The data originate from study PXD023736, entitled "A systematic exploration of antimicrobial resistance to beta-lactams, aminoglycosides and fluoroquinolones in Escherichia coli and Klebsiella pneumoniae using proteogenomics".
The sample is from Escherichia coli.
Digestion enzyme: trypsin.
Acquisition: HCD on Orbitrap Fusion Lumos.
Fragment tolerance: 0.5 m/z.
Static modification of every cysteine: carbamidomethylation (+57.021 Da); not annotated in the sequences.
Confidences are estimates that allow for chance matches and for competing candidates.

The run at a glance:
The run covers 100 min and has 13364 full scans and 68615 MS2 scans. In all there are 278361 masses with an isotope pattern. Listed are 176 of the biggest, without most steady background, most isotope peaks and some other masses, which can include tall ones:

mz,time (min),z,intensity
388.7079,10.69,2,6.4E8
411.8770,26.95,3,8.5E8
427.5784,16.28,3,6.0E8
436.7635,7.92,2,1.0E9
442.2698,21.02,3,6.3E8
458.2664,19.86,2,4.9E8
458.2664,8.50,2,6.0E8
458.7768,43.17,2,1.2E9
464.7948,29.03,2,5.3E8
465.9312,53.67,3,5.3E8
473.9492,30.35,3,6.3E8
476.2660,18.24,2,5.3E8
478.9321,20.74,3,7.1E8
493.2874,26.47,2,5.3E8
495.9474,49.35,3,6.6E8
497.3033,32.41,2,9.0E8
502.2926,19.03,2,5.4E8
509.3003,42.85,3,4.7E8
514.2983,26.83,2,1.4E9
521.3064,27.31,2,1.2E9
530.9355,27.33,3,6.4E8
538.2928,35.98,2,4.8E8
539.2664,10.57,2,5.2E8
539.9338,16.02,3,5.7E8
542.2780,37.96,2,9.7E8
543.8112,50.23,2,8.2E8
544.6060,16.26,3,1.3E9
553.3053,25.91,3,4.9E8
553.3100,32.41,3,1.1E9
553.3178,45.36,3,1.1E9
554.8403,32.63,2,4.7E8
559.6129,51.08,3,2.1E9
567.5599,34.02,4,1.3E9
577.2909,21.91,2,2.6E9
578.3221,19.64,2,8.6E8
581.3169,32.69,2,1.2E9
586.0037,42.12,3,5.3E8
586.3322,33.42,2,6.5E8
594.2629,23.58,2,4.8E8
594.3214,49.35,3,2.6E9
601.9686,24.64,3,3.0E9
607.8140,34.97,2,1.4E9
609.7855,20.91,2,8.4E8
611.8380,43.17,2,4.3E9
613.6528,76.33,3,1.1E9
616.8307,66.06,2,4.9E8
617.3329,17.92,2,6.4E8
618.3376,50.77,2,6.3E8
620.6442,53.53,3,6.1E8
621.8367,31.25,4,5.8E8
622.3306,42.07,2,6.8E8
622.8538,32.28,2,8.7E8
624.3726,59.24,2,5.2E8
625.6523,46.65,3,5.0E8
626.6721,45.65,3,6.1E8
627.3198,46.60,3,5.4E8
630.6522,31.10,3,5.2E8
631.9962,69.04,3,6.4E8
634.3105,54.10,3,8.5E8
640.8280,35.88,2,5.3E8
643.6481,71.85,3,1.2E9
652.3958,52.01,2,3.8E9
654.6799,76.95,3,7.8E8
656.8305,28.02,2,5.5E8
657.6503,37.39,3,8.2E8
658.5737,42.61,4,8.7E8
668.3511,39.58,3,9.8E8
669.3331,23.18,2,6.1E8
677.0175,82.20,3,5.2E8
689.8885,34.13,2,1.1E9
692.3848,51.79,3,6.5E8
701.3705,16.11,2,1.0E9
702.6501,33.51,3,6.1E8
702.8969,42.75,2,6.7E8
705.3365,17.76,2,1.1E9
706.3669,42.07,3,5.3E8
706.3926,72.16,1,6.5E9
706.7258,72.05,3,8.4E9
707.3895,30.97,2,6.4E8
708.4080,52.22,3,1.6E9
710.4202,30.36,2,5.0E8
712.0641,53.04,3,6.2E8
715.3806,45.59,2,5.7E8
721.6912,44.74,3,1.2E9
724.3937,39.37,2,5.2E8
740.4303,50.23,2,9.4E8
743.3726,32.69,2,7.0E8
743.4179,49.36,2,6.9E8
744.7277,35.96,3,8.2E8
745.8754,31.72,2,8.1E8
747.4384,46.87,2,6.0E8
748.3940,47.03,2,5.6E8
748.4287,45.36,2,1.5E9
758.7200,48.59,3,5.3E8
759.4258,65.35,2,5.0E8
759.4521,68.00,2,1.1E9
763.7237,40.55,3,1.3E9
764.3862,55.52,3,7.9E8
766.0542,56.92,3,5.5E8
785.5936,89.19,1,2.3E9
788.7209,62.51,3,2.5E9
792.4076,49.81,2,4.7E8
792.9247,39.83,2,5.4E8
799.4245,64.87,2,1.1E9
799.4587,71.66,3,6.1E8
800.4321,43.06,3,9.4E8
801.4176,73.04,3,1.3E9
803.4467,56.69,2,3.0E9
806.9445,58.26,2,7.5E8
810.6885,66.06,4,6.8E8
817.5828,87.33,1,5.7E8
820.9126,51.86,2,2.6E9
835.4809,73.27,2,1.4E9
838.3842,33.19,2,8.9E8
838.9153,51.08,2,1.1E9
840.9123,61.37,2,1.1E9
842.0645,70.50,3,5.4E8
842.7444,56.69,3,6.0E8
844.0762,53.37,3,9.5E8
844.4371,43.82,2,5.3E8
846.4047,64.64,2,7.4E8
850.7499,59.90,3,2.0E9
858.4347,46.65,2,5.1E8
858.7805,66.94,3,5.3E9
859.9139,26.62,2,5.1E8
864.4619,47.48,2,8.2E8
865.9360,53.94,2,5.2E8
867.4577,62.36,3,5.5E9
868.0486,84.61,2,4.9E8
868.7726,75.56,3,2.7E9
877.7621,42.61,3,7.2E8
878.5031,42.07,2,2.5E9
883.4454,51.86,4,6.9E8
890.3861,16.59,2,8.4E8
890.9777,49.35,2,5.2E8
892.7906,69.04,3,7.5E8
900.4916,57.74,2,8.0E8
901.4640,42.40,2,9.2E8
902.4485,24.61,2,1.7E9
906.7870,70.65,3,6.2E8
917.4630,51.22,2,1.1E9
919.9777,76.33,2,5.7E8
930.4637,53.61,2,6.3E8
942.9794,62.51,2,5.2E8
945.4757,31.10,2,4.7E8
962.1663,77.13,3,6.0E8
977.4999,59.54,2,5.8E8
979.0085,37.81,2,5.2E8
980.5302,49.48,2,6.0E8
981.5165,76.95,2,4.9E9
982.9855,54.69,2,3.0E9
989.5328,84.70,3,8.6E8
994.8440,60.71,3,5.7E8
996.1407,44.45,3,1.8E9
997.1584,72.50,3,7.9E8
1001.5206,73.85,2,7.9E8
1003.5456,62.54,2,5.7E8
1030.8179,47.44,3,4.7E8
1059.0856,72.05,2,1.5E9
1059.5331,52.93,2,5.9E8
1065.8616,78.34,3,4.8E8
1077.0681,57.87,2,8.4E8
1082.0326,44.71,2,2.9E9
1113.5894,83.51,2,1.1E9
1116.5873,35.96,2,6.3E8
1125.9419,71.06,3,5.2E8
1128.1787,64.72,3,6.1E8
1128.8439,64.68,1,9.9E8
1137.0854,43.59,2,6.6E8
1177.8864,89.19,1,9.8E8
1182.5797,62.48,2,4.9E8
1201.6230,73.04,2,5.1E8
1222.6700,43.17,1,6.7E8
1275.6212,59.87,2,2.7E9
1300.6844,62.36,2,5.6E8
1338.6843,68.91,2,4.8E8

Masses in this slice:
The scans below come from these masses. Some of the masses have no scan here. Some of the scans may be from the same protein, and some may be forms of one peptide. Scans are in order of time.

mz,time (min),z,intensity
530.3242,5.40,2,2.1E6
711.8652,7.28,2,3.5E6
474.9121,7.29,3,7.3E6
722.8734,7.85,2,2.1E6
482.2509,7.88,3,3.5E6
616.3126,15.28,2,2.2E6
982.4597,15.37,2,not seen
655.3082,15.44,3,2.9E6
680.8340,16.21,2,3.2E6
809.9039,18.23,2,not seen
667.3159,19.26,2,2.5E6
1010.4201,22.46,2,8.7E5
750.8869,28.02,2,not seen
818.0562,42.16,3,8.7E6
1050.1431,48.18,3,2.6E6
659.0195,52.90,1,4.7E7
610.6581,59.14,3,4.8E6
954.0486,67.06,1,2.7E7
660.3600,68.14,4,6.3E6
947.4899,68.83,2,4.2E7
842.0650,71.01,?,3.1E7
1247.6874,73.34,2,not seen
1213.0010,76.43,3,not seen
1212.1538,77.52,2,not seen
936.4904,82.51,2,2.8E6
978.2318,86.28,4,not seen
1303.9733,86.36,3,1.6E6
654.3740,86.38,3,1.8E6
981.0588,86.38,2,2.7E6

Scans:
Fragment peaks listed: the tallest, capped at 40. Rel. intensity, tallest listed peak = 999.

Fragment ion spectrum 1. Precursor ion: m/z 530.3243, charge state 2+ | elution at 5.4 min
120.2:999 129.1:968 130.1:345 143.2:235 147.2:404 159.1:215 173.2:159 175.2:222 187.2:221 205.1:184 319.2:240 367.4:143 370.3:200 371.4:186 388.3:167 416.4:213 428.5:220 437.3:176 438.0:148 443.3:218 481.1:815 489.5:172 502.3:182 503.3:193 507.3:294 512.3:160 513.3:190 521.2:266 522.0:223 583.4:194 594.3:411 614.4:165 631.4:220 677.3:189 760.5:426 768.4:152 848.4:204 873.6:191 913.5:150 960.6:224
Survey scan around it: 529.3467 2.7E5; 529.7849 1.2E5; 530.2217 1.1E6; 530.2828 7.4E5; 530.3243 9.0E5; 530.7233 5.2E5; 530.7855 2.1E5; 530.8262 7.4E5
Matched peaks:
147.2: y1
388.3: y3
503.3: y4
631.4: y5
760.5: y6
873.6: y7
437.3: y7^2
960.6: y8
481.1: y8^2
187.2: b2
913.5: b8
129.1: y1-H2O
370.3: y3-H2O
159.1: a2
521.2: prec-H2O^2
Ranked matches:
1) VSLEKDKIK, probability 99%
From: D-3-phosphoglycerate dehydrogenase (serA, P0A9T2)

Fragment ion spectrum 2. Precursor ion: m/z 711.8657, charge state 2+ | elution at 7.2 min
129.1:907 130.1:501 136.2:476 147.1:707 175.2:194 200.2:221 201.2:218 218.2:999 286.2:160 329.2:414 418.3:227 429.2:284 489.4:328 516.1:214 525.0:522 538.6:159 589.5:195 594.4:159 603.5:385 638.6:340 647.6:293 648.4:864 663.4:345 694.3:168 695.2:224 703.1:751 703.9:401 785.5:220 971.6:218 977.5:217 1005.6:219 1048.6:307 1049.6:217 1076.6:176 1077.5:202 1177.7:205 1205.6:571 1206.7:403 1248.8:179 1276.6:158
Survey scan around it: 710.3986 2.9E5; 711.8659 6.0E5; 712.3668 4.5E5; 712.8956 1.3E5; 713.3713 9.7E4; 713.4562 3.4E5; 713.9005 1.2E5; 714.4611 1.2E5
Matched peaks:
147.1: y1
218.2: y2
418.3: y4
647.6: y11^2
286.2: b2
785.5: b6
1005.6: b8
1076.6: b9
1205.6: b10
603.5: b10^2
1276.6: b11
129.1: y1-H2O
200.2: y2-H2O
329.2: y3-H2O
1177.7: a10
703.1: prec-H2O^2
136.2: Imm-Y
1206.7: b10 13C
Ranked matches:
1) EREKLEGYAEAK, probability 99%
From: Valine--tRNA ligase (valS, P07118)

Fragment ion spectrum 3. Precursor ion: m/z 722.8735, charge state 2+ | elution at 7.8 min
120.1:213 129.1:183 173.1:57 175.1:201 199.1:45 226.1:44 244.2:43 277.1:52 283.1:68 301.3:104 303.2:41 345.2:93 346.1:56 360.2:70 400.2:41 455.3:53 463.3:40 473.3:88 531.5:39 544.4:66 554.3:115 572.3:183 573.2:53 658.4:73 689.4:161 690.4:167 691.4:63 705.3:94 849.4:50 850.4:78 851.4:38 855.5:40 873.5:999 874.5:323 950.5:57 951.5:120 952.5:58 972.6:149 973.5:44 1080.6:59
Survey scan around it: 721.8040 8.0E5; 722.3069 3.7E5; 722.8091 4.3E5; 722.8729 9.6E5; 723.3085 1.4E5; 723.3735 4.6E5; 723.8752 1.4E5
Matched peaks:
175.1: y1
705.3: y7
873.5: y9
972.6: y10
173.1: b2
345.2: b4
473.3: b5
572.3: b6
855.5: y9-H2O
455.3: b5-H2O
554.3: b6-H2O
850.4: b10-H2O
951.5: b11-H2O
544.4: a6
573.2: b6 13C
874.5: y9 13C
973.5: y10 13C
Ranked matches:
1) ATGDKVPAGATSVDR, probability 90%
From: Zinc/cadmium/lead-transporting P-type ATPase (zntA, P37617)

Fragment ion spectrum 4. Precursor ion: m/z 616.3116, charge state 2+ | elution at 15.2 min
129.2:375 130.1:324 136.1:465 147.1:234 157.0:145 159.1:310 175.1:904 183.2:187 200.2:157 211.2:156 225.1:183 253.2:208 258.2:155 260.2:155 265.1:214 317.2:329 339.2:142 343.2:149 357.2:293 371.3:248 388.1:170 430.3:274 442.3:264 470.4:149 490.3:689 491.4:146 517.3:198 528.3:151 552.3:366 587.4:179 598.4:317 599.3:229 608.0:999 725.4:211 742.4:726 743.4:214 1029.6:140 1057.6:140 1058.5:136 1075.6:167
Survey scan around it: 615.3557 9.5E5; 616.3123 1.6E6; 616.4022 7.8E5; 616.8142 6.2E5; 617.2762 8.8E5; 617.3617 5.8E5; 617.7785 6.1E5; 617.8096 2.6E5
Matched peaks:
175.1: y1
490.3: y3
1075.6: y9
528.3: b5
742.4: b7
1057.6: b9
157.0: y1-H2O
253.2: b2-NH3
725.4: b7-NH3
129.2: a1
159.1: Imm-W
491.4: y3 13C
743.4: b7 13C
Ranked matches:
1) RLGNSVDWER, probability 90%
From: Valine--tRNA ligase (valS, P07118)

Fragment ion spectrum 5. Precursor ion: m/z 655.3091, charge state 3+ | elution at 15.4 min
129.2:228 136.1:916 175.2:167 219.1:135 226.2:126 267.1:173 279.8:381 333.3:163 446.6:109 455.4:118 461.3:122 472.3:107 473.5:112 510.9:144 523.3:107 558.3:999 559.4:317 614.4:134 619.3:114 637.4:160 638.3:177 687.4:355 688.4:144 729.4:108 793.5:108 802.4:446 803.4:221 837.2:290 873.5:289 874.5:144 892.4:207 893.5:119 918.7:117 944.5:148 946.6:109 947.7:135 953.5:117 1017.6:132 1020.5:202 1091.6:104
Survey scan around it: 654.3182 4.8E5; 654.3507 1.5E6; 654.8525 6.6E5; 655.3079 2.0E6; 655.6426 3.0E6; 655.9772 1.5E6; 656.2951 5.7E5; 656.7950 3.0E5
Matched peaks:
175.2: y1
333.3: y3
461.3: y4
558.3: y5
279.8: y5^2
687.4: y6
802.4: y7
873.5: y8
944.5: y9
793.5: y14^2
837.2: y15^2
918.7: y16^2
129.2: b2
892.4: b8
1020.5: b9
510.9: b9^2
1091.6: b10
136.1: Imm-Y
559.4: y5 13C
688.4: y6 13C
803.4: y7 13C
893.5: b8 13C
Ranked matches:
1) AGYSLRDEQAADEPQASR, probability 99%
From: a variant or close relative of Zinc/cadmium/lead-transporting P-type ATPase (zntA, P37617)

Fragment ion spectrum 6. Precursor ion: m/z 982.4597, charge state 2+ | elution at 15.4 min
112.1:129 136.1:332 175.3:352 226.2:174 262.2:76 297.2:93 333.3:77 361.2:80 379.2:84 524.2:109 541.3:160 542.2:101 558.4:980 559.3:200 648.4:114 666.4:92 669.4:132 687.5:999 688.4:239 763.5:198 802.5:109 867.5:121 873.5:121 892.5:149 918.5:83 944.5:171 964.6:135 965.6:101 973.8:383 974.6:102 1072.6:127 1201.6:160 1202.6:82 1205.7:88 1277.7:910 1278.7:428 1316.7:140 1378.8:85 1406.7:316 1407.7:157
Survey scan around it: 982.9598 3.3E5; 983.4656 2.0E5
The same neutral mass as scan 5, in a different charge state and at about the same time. Shared peaks include scan 5's y1, y3, y5, y6, y7, y8, y9 and y16^2.
Matched peaks:
175.3: y1
262.2: y2
333.3: y3
558.4: y5
687.5: y6
802.5: y7
873.5: y8
944.5: y9
1072.6: y10
1201.6: y11
1316.7: y12
918.5: y16^2
379.2: b4
648.4: b6
763.5: b7
892.5: b8
1277.7: b12
1406.7: b13
541.3: y5-NH3
669.4: y6-H2O
112.1: b2-NH3
361.2: b4-H2O
973.8: prec-H2O^2
136.1: Imm-Y
559.3: y5 13C
688.4: y6 13C
1202.6: y11 13C
1278.7: b12 13C
1407.7: b13 13C
Ranked matches:
1) AGYSLRDEQAADEPQASR, probability 99%
From: a variant or close relative of Zinc/cadmium/lead-transporting P-type ATPase (zntA, P37617)

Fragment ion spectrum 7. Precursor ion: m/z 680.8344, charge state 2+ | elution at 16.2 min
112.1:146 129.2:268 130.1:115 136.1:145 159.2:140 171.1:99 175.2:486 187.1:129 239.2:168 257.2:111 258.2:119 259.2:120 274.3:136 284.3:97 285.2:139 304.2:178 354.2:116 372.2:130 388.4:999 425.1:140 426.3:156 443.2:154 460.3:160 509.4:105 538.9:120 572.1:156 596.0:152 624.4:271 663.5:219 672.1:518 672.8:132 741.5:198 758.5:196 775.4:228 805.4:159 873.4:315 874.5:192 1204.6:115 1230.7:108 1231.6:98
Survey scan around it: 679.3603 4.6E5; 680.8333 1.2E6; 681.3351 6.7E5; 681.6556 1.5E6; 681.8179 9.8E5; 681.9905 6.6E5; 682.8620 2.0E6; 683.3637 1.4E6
Matched peaks:
175.2: y1
304.2: y2
460.3: y3
775.4: y5
388.4: y5^2
538.9: y8^2
596.0: y9^2
624.4: y10^2
171.1: b2
285.2: b3
372.2: b4
443.2: y3-NH3
758.5: y5-NH3
1230.7: y10-NH3
354.2: b4-H2O
257.2: a3
873.4: y6-NH3 or a8
672.1: prec-H2O^2
159.2: Imm-W
1231.6: y10-NH3 13C
Ranked matches:
1) LGNSVDWERER, probability 99%
From: Valine--tRNA ligase (valS, P07118)

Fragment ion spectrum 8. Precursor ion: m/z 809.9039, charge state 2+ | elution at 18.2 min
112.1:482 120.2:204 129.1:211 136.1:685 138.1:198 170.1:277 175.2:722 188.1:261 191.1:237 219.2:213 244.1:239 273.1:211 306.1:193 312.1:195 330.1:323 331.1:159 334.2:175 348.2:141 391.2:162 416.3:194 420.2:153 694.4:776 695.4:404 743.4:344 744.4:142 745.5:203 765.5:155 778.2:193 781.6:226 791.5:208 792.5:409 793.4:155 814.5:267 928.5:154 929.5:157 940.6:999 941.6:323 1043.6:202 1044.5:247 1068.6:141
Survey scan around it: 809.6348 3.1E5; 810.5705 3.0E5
Matched peaks:
175.2: y1
416.3: y3
940.6: y8
1068.6: y9
273.1: b3
420.2: b4
941.6: y8 13C
Ranked matches:
1) TGNM[Oxidation]MQPQLADKIR, probability 70%
2) TGNMM[Oxidation]QPQLADKIR, probability 20%
These differ only in where the modification sits.
From: Valine--tRNA ligase (valS, P07118)

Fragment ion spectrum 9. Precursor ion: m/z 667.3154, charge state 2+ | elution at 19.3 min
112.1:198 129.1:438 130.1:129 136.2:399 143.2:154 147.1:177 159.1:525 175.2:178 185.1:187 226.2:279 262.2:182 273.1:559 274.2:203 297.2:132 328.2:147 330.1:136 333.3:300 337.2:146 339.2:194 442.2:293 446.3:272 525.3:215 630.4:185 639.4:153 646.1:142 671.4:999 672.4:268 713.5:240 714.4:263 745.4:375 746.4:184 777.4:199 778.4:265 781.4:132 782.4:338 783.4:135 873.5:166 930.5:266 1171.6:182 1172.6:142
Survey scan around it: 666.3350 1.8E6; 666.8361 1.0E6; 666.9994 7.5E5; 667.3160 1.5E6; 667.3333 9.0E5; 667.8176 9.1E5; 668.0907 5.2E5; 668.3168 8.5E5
Matched peaks:
147.1: y1
262.2: y2
333.3: y3
446.3: y4
671.4: y6
930.5: y8
159.1: b2
273.1: b3
129.1: y1-H2O
781.4: y7-H2O
782.4: y7-NH3
672.4: y6 13C
783.4: y7-NH3 13C
Ranked matches:
1) TGNMMQPQLADK, probability 99%
From: Valine--tRNA ligase (valS, P07118)

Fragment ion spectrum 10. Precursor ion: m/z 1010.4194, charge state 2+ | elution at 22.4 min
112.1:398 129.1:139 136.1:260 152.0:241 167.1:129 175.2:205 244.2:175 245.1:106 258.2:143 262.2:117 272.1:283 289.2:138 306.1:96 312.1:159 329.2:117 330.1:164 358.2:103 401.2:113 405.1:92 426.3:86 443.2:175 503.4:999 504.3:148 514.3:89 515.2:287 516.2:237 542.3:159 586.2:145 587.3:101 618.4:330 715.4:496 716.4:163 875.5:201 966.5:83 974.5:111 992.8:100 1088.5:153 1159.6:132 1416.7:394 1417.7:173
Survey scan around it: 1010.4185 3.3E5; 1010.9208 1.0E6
Matched peaks:
175.2: y1
262.2: y2
503.4: y5
618.4: y6
715.4: y7
875.5: y8
974.5: y9
1088.5: y10
1159.6: y11
1416.7: y13
289.2: b2
244.2: y2-H2O
358.2: y3-NH3
272.1: b2-NH3
401.2: b3-NH3
515.2: b4-H2O
586.2: b5-H2O
504.3: y5 13C
716.4: y7 13C
1417.7: y13 13C
Ranked matches:
1) QCEDAPCANVCPN[Deamidated]GAISR, probability 95%
From: Electron transport protein HydN (hydN, P0AAK6)

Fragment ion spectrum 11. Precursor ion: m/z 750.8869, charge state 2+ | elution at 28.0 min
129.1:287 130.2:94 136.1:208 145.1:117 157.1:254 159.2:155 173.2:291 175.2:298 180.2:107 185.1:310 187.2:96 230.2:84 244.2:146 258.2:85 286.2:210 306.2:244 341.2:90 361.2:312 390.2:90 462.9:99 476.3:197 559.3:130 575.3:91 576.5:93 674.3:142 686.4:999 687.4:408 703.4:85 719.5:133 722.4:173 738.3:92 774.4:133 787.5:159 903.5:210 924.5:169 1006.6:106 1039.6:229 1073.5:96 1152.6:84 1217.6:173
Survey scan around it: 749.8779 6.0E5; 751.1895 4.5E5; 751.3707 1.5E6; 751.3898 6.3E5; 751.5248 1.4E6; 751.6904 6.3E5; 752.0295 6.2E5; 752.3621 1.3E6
Matched peaks:
175.2: y1
361.2: y3
476.3: y4
575.3: y5
703.4: y6
774.4: y7
903.5: y8
1073.5: y10
1217.6: y12
185.1: b2
341.2: b4
286.2: y2-H2O
686.4: y6-NH3
157.1: y1-H2O or a2
687.4: y6-NH3 13C
Ranked matches:
1) ALVGSGIEAQVN[Deamidated]GER, probability 99%
From: Zinc/cadmium/lead-transporting P-type ATPase (zntA, P37617)

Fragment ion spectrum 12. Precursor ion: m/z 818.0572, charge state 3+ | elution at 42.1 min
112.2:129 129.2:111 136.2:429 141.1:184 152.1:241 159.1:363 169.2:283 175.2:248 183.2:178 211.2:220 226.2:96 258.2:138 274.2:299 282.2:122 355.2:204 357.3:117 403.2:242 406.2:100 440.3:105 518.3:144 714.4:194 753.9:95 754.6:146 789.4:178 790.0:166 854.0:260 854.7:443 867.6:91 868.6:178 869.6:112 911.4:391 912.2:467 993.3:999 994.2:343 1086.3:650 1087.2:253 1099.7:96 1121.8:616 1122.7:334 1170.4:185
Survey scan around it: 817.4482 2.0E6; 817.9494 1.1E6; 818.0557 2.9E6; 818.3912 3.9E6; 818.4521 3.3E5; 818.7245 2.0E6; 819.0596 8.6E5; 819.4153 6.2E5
Matched peaks:
175.2: y1
274.2: y2
403.2: y3
518.3: y4
753.9: y13^2
789.4: y14^2
854.0: y15^2
911.4: y16^2
993.3: y17^2
1086.3: y18^2
1121.8: y19^2
1170.4: y20^2
211.2: b2
282.2: b3
183.2: a2
136.2: Imm-Y
159.1: Imm-W
Ranked matches:
1) IPAWYDEAGNVYVGRNEDEVR, probability 99%
From: Valine--tRNA ligase (valS, P07118)

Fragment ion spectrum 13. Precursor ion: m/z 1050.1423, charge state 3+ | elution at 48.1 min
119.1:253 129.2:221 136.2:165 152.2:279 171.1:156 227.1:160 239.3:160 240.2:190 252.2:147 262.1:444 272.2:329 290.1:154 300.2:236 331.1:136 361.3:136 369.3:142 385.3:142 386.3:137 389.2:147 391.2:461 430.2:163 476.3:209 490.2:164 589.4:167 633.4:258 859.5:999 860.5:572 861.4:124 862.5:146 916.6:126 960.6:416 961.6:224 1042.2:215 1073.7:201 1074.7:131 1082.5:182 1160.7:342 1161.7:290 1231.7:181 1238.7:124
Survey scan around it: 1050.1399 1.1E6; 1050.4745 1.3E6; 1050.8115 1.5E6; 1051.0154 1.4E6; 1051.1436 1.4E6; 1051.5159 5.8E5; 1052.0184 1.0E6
Matched peaks:
272.2: y2
385.3: y3
633.4: y5
859.5: y7
430.2: y7^2
960.6: y8
1073.7: y9
1160.7: y10
1231.7: y11
262.1: b2
391.2: b3
490.2: b4
361.3: b6^2
860.5: y7 13C
961.6: y8 13C
1074.7: y9 13C
1161.7: y10 13C
Ranked matches:
1) TCEVACVVSHQENQDCASLTPETFLPR, probability 90%
From: Electron transport protein HydN (hydN, P0AAK6)

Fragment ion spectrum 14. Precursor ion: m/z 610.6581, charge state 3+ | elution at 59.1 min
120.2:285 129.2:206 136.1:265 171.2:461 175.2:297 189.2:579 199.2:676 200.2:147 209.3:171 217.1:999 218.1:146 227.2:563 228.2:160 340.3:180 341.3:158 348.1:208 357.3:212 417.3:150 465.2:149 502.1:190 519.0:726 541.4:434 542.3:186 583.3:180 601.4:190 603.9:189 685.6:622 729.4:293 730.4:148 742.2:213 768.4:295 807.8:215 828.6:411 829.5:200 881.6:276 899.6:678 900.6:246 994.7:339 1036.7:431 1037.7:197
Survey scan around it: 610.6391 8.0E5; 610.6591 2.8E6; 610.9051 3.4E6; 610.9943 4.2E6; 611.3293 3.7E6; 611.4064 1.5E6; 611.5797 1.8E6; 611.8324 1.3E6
Matched peaks:
175.2: y1
417.3: y3
209.3: y3^2
601.4: y5
729.4: y6
828.6: y7
899.6: y8
1036.7: y9
519.0: y9^2
603.9: y11^2
685.6: y12^2
742.2: y13^2
807.8: y14^2
217.1: b2
348.1: b3
502.1: b9^2
583.3: y5-H2O
881.6: y8-H2O
199.2: b2-H2O
189.2: a2
136.1: Imm-Y
730.4: y6 13C
829.5: y7 13C
900.6: y8 13C
1037.7: y9 13C
Ranked matches:
1) SEMIYGIHAVQALLER, probability 99%
From: 23S rRNA (guanosine-2'-O-)-methyltransferase RlmB (rlmB, P63179)

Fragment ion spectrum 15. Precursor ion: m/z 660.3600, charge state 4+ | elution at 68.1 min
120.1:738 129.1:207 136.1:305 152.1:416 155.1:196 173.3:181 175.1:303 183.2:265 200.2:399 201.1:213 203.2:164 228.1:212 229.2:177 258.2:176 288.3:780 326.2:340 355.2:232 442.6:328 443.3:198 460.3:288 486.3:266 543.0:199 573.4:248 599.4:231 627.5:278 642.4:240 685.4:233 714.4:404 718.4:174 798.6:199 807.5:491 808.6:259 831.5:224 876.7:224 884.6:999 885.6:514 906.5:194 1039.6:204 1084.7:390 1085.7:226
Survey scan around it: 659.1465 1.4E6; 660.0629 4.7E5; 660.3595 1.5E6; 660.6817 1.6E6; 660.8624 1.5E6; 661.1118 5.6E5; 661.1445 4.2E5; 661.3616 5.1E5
Matched peaks:
175.1: y1
152.1: y2^2
884.6: y7
1084.7: y9
543.0: y9^2
685.4: y12^2
642.4: y17^3
718.4: y19^3
486.3: b5
599.4: b6
714.4: b7
1039.6: b10
906.5: b9-H2O
885.6: y7 13C
1085.7: y9 13C
Ranked matches:
1) SKGNVIDPLDMVDGISLPELLEKR, probability 90%
From: Valine--tRNA ligase (valS, P07118)

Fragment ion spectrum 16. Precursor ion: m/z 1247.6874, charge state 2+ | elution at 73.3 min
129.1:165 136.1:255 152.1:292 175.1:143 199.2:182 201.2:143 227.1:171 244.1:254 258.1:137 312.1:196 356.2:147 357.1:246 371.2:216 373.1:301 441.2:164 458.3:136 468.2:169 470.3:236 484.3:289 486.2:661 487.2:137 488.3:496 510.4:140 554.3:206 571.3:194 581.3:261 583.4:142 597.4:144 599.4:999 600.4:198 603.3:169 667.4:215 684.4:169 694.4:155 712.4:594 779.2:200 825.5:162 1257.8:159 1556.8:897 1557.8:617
Matched peaks:
175.1: y1
488.3: y4
603.3: y5
1257.8: y11
1556.8: y14
779.2: y14^2
227.1: b2
470.3: b5
599.4: b6
712.4: b7
825.5: b8
581.3: b6-H2O
694.4: b7-H2O
199.2: a2
371.2: a4
571.3: a6
684.4: a7
600.4: b6 13C
1557.8: y14 13C
Ranked matches:
1) IIDGAELLIPMAGLINKEDELAR, probability 90%
From: Valine--tRNA ligase (valS, P07118)

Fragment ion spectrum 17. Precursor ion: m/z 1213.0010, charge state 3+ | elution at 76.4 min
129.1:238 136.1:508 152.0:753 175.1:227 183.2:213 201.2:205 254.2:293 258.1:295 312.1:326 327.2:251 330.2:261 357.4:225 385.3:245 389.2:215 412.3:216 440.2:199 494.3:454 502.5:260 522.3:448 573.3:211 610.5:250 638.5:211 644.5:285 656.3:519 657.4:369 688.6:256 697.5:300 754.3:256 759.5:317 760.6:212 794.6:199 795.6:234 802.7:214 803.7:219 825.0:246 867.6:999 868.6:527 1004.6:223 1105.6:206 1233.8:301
Matched peaks:
175.1: y1
867.6: y8
1004.6: y9
1105.6: y10
1233.8: y12
795.6: y15^2
201.2: b2
385.3: b4
522.3: b5
697.5: b14^2
183.2: b2-H2O
254.2: b3-H2O
868.6: y8 13C
Ranked matches:
1) VTAIHPATGISESELLTLAAAVEQGATHPLAQAIVR isolated at M+1, probability 90%
From: Zinc/cadmium/lead-transporting P-type ATPase (zntA, P37617)

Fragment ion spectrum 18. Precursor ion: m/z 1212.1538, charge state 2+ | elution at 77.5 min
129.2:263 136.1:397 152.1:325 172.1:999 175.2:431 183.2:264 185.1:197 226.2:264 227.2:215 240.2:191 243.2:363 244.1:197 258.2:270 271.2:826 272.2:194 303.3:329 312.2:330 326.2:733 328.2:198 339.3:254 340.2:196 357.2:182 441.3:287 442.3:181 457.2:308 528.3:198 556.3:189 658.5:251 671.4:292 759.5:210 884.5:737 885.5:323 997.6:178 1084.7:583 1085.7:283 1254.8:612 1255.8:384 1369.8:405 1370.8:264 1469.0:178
Relative to scan 15, the neutral mass is about 215.12 Da lighter. The peaks in common include scan 15's y1, y7 and y9. Moved by the same mass: that scan's b5 to 271.2 (b3 here).
Matched peaks:
175.2: y1
303.3: y2
658.5: y5
884.5: y7
997.6: y8
1084.7: y9
1254.8: y11
1369.8: y12
1469.0: y13
172.1: b2
271.2: b3
528.3: y4-NH3
243.2: a3
885.5: y7 13C
1085.7: y9 13C
1255.8: y11 13C
1370.8: y12 13C
Ranked matches:
1) GNVIDPLDMVDGISLPELLEKR, probability 90%
From: Valine--tRNA ligase (valS, P07118)

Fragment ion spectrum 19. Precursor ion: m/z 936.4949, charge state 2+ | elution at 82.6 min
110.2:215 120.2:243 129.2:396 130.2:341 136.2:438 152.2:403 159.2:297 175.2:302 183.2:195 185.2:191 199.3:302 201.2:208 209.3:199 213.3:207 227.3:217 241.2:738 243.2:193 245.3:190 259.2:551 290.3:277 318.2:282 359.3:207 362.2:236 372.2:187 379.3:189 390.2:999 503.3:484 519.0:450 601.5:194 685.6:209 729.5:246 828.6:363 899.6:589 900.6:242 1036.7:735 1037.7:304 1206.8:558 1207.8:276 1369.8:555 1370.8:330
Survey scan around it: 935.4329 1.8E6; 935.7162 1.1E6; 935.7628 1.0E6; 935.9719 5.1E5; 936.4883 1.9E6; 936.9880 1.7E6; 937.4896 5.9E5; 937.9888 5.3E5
Against scan 14, the neutral mass is about 42.02 Da heavier. Shared peaks include that scan's y1, y5, y6, y7, y8, y9, y9^2 and y12^2. Shifted by that mass: scan 14's b2 to 259.2, b3 to 390.2.
Matched peaks:
175.2: y1
601.5: y5
729.5: y6
828.6: y7
899.6: y8
1036.7: y9
519.0: y9^2
1206.8: y11
1369.8: y12
685.6: y12^2
259.2: b2
390.2: b3
503.3: b4
241.2: b2-H2O
372.2: b3-H2O
362.2: a3
110.2: Imm-H
136.2: Imm-Y
900.6: y8 13C
1037.7: y9 13C
1207.8: y11 13C
1370.8: y12 13C
Ranked matches:
1) [Acetyl]-SEMIYGIHAVQALLER, probability 90%
From: 23S rRNA (guanosine-2'-O-)-methyltransferase RlmB (rlmB, P63179)

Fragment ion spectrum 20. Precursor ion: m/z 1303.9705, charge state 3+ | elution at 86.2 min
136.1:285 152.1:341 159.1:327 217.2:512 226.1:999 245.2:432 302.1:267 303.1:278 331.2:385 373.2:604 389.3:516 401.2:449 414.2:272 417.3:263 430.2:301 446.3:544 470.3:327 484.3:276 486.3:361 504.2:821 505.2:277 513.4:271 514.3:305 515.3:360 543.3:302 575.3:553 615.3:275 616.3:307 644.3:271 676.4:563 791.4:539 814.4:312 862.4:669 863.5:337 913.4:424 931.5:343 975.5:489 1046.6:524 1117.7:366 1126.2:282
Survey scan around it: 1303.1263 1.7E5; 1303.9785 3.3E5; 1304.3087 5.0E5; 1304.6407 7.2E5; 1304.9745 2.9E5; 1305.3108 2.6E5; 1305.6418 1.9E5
Matched peaks:
446.3: y3
575.3: y4
676.4: y5
791.4: y6
862.4: y7
975.5: y8
1046.6: y9
1117.7: y10
373.2: b3
430.2: b4
543.3: b5
644.3: b6
913.4: b9-H2O
931.5: b9 or y17^2
136.1: Imm-Y
159.1: Imm-W
863.5: y7 13C
Ranked matches:
1) VLCGITADTIMLQPFPQYDASQVDEAALADTEWLK, probability 90%
From: Valine--tRNA ligase (valS, P07118)

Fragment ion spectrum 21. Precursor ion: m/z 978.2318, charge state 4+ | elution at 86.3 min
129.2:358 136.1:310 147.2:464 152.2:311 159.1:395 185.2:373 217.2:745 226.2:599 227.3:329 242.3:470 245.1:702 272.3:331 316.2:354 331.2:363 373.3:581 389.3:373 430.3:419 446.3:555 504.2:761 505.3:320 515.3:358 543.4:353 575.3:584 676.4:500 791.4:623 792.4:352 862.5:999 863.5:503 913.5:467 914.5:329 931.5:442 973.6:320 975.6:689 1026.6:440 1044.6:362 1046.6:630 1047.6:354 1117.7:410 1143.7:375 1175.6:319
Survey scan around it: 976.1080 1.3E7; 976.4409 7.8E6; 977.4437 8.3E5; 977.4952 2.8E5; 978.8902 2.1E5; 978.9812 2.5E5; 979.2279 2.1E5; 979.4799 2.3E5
The same neutral mass as scan 20, at another charge and at about the same time. The peaks in common include scan 20's y3, y4, y5, y6, y7, y8, y9 and y10.
Matched peaks:
147.2: y1
446.3: y3
575.3: y4
676.4: y5
791.4: y6
862.5: y7
975.6: y8
1046.6: y9
1117.7: y10
373.3: b3
430.3: b4
543.4: b5
1044.6: b10
1175.6: b11
129.2: y1-H2O
242.3: y2-H2O
1026.6: b10-H2O
185.2: a2
931.5: b9 or y17^2
136.1: Imm-Y
159.1: Imm-W
792.4: y6 13C
863.5: y7 13C
1047.6: y9 13C
Ranked matches:
1) VLCGITADTIMLQPFPQYDASQVDEAALADTEWLK, probability 90%
From: Valine--tRNA ligase (valS, P07118)

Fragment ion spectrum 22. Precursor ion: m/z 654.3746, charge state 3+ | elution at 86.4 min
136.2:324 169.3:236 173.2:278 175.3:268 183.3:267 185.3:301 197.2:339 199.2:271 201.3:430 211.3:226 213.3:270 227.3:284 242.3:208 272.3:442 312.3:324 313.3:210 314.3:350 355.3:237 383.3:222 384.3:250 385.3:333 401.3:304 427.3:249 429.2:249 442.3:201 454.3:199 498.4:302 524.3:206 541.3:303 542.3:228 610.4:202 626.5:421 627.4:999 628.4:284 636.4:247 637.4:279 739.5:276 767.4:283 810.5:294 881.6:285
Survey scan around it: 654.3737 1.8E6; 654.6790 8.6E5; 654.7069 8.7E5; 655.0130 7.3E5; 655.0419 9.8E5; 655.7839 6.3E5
Matched peaks:
175.3: y1
272.3: y2
385.3: y3
498.4: y4
626.5: y5
739.5: y6
810.5: y7
201.3: b2
767.4: b8
384.3: b8^2
636.4: b7-H2O
173.2: a2
Ranked matches:
1) AEPDVAALAELAALQLLPR, probability 99%
From: a variant or close relative of Lysine-sensitive aspartokinase 3 (lysC, P08660)

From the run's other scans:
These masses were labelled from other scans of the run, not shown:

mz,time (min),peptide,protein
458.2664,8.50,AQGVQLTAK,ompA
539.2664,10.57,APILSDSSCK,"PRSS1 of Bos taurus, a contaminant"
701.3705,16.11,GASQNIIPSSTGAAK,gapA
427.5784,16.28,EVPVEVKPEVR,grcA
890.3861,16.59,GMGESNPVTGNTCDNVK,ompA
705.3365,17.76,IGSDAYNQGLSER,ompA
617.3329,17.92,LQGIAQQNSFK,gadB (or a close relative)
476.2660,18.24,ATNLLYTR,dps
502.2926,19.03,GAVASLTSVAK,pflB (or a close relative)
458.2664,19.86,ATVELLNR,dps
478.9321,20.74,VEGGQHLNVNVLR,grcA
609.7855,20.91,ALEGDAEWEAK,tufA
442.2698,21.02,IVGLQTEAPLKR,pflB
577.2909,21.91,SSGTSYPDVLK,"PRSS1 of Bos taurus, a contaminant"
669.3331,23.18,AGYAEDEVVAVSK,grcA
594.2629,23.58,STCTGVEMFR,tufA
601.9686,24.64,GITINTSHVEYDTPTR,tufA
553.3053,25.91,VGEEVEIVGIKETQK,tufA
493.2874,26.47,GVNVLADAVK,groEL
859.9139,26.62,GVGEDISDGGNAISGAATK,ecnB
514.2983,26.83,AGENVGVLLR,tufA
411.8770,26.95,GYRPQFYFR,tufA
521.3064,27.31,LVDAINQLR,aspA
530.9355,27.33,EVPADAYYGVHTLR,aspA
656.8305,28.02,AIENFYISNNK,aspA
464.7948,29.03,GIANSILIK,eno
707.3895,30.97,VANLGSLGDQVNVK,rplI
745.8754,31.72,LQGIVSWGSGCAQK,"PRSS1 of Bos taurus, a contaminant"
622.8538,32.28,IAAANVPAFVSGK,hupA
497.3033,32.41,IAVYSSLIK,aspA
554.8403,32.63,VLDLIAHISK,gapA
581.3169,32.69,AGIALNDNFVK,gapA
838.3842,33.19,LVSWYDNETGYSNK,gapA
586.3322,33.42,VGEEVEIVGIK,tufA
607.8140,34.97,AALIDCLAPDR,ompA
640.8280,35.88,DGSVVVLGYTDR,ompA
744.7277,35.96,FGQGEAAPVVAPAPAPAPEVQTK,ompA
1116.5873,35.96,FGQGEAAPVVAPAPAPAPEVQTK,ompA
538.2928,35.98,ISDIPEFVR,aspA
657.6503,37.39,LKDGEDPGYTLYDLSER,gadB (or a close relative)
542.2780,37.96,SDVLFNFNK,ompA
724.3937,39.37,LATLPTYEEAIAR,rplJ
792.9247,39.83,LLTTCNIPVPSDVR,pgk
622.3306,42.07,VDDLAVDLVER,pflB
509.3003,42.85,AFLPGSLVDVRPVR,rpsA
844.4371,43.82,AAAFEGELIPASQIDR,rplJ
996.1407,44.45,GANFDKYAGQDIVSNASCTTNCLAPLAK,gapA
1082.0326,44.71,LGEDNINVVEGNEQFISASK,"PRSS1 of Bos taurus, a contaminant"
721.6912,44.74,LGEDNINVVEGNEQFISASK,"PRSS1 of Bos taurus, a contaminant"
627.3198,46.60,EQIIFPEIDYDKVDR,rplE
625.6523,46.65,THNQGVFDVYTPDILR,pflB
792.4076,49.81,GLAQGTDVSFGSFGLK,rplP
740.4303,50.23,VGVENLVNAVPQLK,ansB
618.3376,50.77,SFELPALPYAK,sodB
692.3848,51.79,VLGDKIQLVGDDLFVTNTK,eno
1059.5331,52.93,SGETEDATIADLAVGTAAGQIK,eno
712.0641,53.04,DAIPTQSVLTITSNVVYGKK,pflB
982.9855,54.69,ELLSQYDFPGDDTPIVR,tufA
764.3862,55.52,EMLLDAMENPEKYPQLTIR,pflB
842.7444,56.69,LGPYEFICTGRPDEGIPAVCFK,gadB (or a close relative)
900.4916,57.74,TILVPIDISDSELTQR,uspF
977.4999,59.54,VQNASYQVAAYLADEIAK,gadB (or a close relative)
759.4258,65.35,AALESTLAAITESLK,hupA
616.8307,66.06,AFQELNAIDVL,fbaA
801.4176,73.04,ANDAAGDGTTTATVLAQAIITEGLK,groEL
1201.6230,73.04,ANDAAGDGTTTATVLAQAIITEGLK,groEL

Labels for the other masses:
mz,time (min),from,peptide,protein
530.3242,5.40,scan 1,VSLEKDKIK,serA
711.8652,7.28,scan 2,EREKLEGYAEAK,valS
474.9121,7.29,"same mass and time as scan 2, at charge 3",EREKLEGYAEAK,valS
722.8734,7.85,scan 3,ATGDKVPAGATSVDR,zntA
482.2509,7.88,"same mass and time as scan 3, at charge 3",ATGDKVPAGATSVDR,zntA
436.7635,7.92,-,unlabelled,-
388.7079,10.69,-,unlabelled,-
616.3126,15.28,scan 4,RLGNSVDWER,valS
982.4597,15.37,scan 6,AGYSLRDEQAADEPQASR,a variant or close relative of zntA
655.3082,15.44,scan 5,AGYSLRDEQAADEPQASR,a variant or close relative of zntA
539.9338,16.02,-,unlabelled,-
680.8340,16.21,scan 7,LGNSVDWERER,valS
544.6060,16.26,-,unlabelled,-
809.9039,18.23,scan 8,TGNM[Oxidation]MQPQLADKIR (site uncertain),valS
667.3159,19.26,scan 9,TGNMMQPQLADK,valS
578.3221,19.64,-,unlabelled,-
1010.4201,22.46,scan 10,QCEDAPCANVCPN[Deamidated]GAISR,hydN
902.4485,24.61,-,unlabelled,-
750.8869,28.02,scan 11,ALVGSGIEAQVN[Deamidated]GER,zntA
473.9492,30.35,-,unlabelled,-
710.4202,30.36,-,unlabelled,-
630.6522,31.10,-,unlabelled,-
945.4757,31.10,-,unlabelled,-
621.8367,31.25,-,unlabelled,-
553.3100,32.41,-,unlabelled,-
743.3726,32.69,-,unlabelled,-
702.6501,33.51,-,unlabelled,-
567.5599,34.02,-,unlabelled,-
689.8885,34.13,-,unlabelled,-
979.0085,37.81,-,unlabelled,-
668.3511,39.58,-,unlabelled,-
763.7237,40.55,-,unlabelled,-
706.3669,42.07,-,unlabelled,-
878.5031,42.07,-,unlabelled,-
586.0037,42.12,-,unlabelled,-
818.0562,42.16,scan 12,IPAWYDEAGNVYVGRNEDEVR,valS
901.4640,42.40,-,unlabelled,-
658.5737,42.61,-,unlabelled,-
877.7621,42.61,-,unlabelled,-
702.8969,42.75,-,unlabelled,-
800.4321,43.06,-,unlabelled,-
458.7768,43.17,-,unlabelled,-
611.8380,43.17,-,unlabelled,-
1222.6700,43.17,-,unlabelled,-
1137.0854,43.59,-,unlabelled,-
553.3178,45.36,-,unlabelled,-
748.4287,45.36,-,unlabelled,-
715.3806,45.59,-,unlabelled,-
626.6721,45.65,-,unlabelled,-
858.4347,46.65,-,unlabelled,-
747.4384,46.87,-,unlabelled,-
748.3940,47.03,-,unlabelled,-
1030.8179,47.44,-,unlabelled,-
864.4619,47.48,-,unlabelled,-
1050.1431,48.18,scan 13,TCEVACVVSHQENQDCASLTPETFLPR,hydN
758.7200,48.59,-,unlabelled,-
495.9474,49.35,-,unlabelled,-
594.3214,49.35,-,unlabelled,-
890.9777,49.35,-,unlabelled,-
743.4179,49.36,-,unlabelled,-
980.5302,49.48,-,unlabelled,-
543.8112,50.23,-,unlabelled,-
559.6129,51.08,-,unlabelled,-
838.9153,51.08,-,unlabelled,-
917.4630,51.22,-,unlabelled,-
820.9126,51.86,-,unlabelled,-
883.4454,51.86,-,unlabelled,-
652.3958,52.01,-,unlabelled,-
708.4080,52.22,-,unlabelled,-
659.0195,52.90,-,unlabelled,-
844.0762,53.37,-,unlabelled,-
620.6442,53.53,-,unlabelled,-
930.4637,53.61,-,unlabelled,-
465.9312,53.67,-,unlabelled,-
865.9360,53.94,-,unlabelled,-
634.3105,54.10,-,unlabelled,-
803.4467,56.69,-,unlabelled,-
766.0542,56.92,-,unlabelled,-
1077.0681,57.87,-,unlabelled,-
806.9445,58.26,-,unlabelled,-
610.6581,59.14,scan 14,SEMIYGIHAVQALLER,rlmB
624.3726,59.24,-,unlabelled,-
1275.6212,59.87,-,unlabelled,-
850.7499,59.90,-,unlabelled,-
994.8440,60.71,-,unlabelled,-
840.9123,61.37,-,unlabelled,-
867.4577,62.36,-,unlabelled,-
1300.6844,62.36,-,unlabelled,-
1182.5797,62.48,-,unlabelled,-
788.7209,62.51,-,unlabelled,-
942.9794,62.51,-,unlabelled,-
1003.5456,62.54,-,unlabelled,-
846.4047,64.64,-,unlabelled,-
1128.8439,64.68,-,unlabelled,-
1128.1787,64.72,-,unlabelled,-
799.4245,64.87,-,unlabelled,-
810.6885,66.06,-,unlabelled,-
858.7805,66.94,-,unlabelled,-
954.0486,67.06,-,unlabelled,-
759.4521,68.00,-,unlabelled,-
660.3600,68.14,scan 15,SKGNVIDPLDMVDGISLPELLEKR,valS
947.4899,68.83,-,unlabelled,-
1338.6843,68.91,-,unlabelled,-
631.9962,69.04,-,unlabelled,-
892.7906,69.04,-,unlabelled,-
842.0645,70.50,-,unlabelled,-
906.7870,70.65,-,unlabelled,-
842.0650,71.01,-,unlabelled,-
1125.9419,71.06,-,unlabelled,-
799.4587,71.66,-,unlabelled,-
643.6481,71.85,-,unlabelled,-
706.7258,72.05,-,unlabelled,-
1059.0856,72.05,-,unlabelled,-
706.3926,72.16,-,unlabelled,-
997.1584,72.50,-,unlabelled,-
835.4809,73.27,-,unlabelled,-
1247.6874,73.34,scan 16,IIDGAELLIPMAGLINKEDELAR,valS
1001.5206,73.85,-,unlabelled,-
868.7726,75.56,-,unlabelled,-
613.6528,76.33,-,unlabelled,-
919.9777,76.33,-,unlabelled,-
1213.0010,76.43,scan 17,VTAIHPATGISESELLTLAAAVEQGATHPLAQAIVR isolated at M+1,zntA
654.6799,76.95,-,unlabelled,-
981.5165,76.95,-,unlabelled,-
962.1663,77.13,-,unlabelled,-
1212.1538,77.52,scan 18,GNVIDPLDMVDGISLPELLEKR,valS
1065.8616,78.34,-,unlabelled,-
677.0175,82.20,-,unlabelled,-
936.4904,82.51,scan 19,[Acetyl]-SEMIYGIHAVQALLER,rlmB
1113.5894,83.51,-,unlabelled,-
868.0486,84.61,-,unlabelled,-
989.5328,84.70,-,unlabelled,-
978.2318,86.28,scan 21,VLCGITADTIMLQPFPQYDASQVDEAALADTEWLK,valS
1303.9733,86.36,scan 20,VLCGITADTIMLQPFPQYDASQVDEAALADTEWLK,valS
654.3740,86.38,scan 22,AEPDVAALAELAALQLLPR,a variant or close relative of lysC
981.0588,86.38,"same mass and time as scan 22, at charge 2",AEPDVAALAELAALQLLPR,a variant or close relative of lysC
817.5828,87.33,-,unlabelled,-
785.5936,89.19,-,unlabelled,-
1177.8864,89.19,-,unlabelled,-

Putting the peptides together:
- Scans 2, 4, 7, 8, 9, 12, 15, 16, 18, 20 and 21: 10 peptides of Valine--tRNA ligase (valS, P07118). These scans cover residues 131-142, 435-455, 558-595, 767-801, 869-891 and 927-938 of its 951 residues.
- Scans 3, 5, 6, 11 and 17: 4 peptides of Zinc/cadmium/lead-transporting P-type ATPase (zntA, P37617) or of its close relatives.
- Scans 10 and 13: 2 peptides of Electron transport protein HydN (hydN, P0AAK6). These scans cover residues 17-43 and 60-77 of its 175 residues.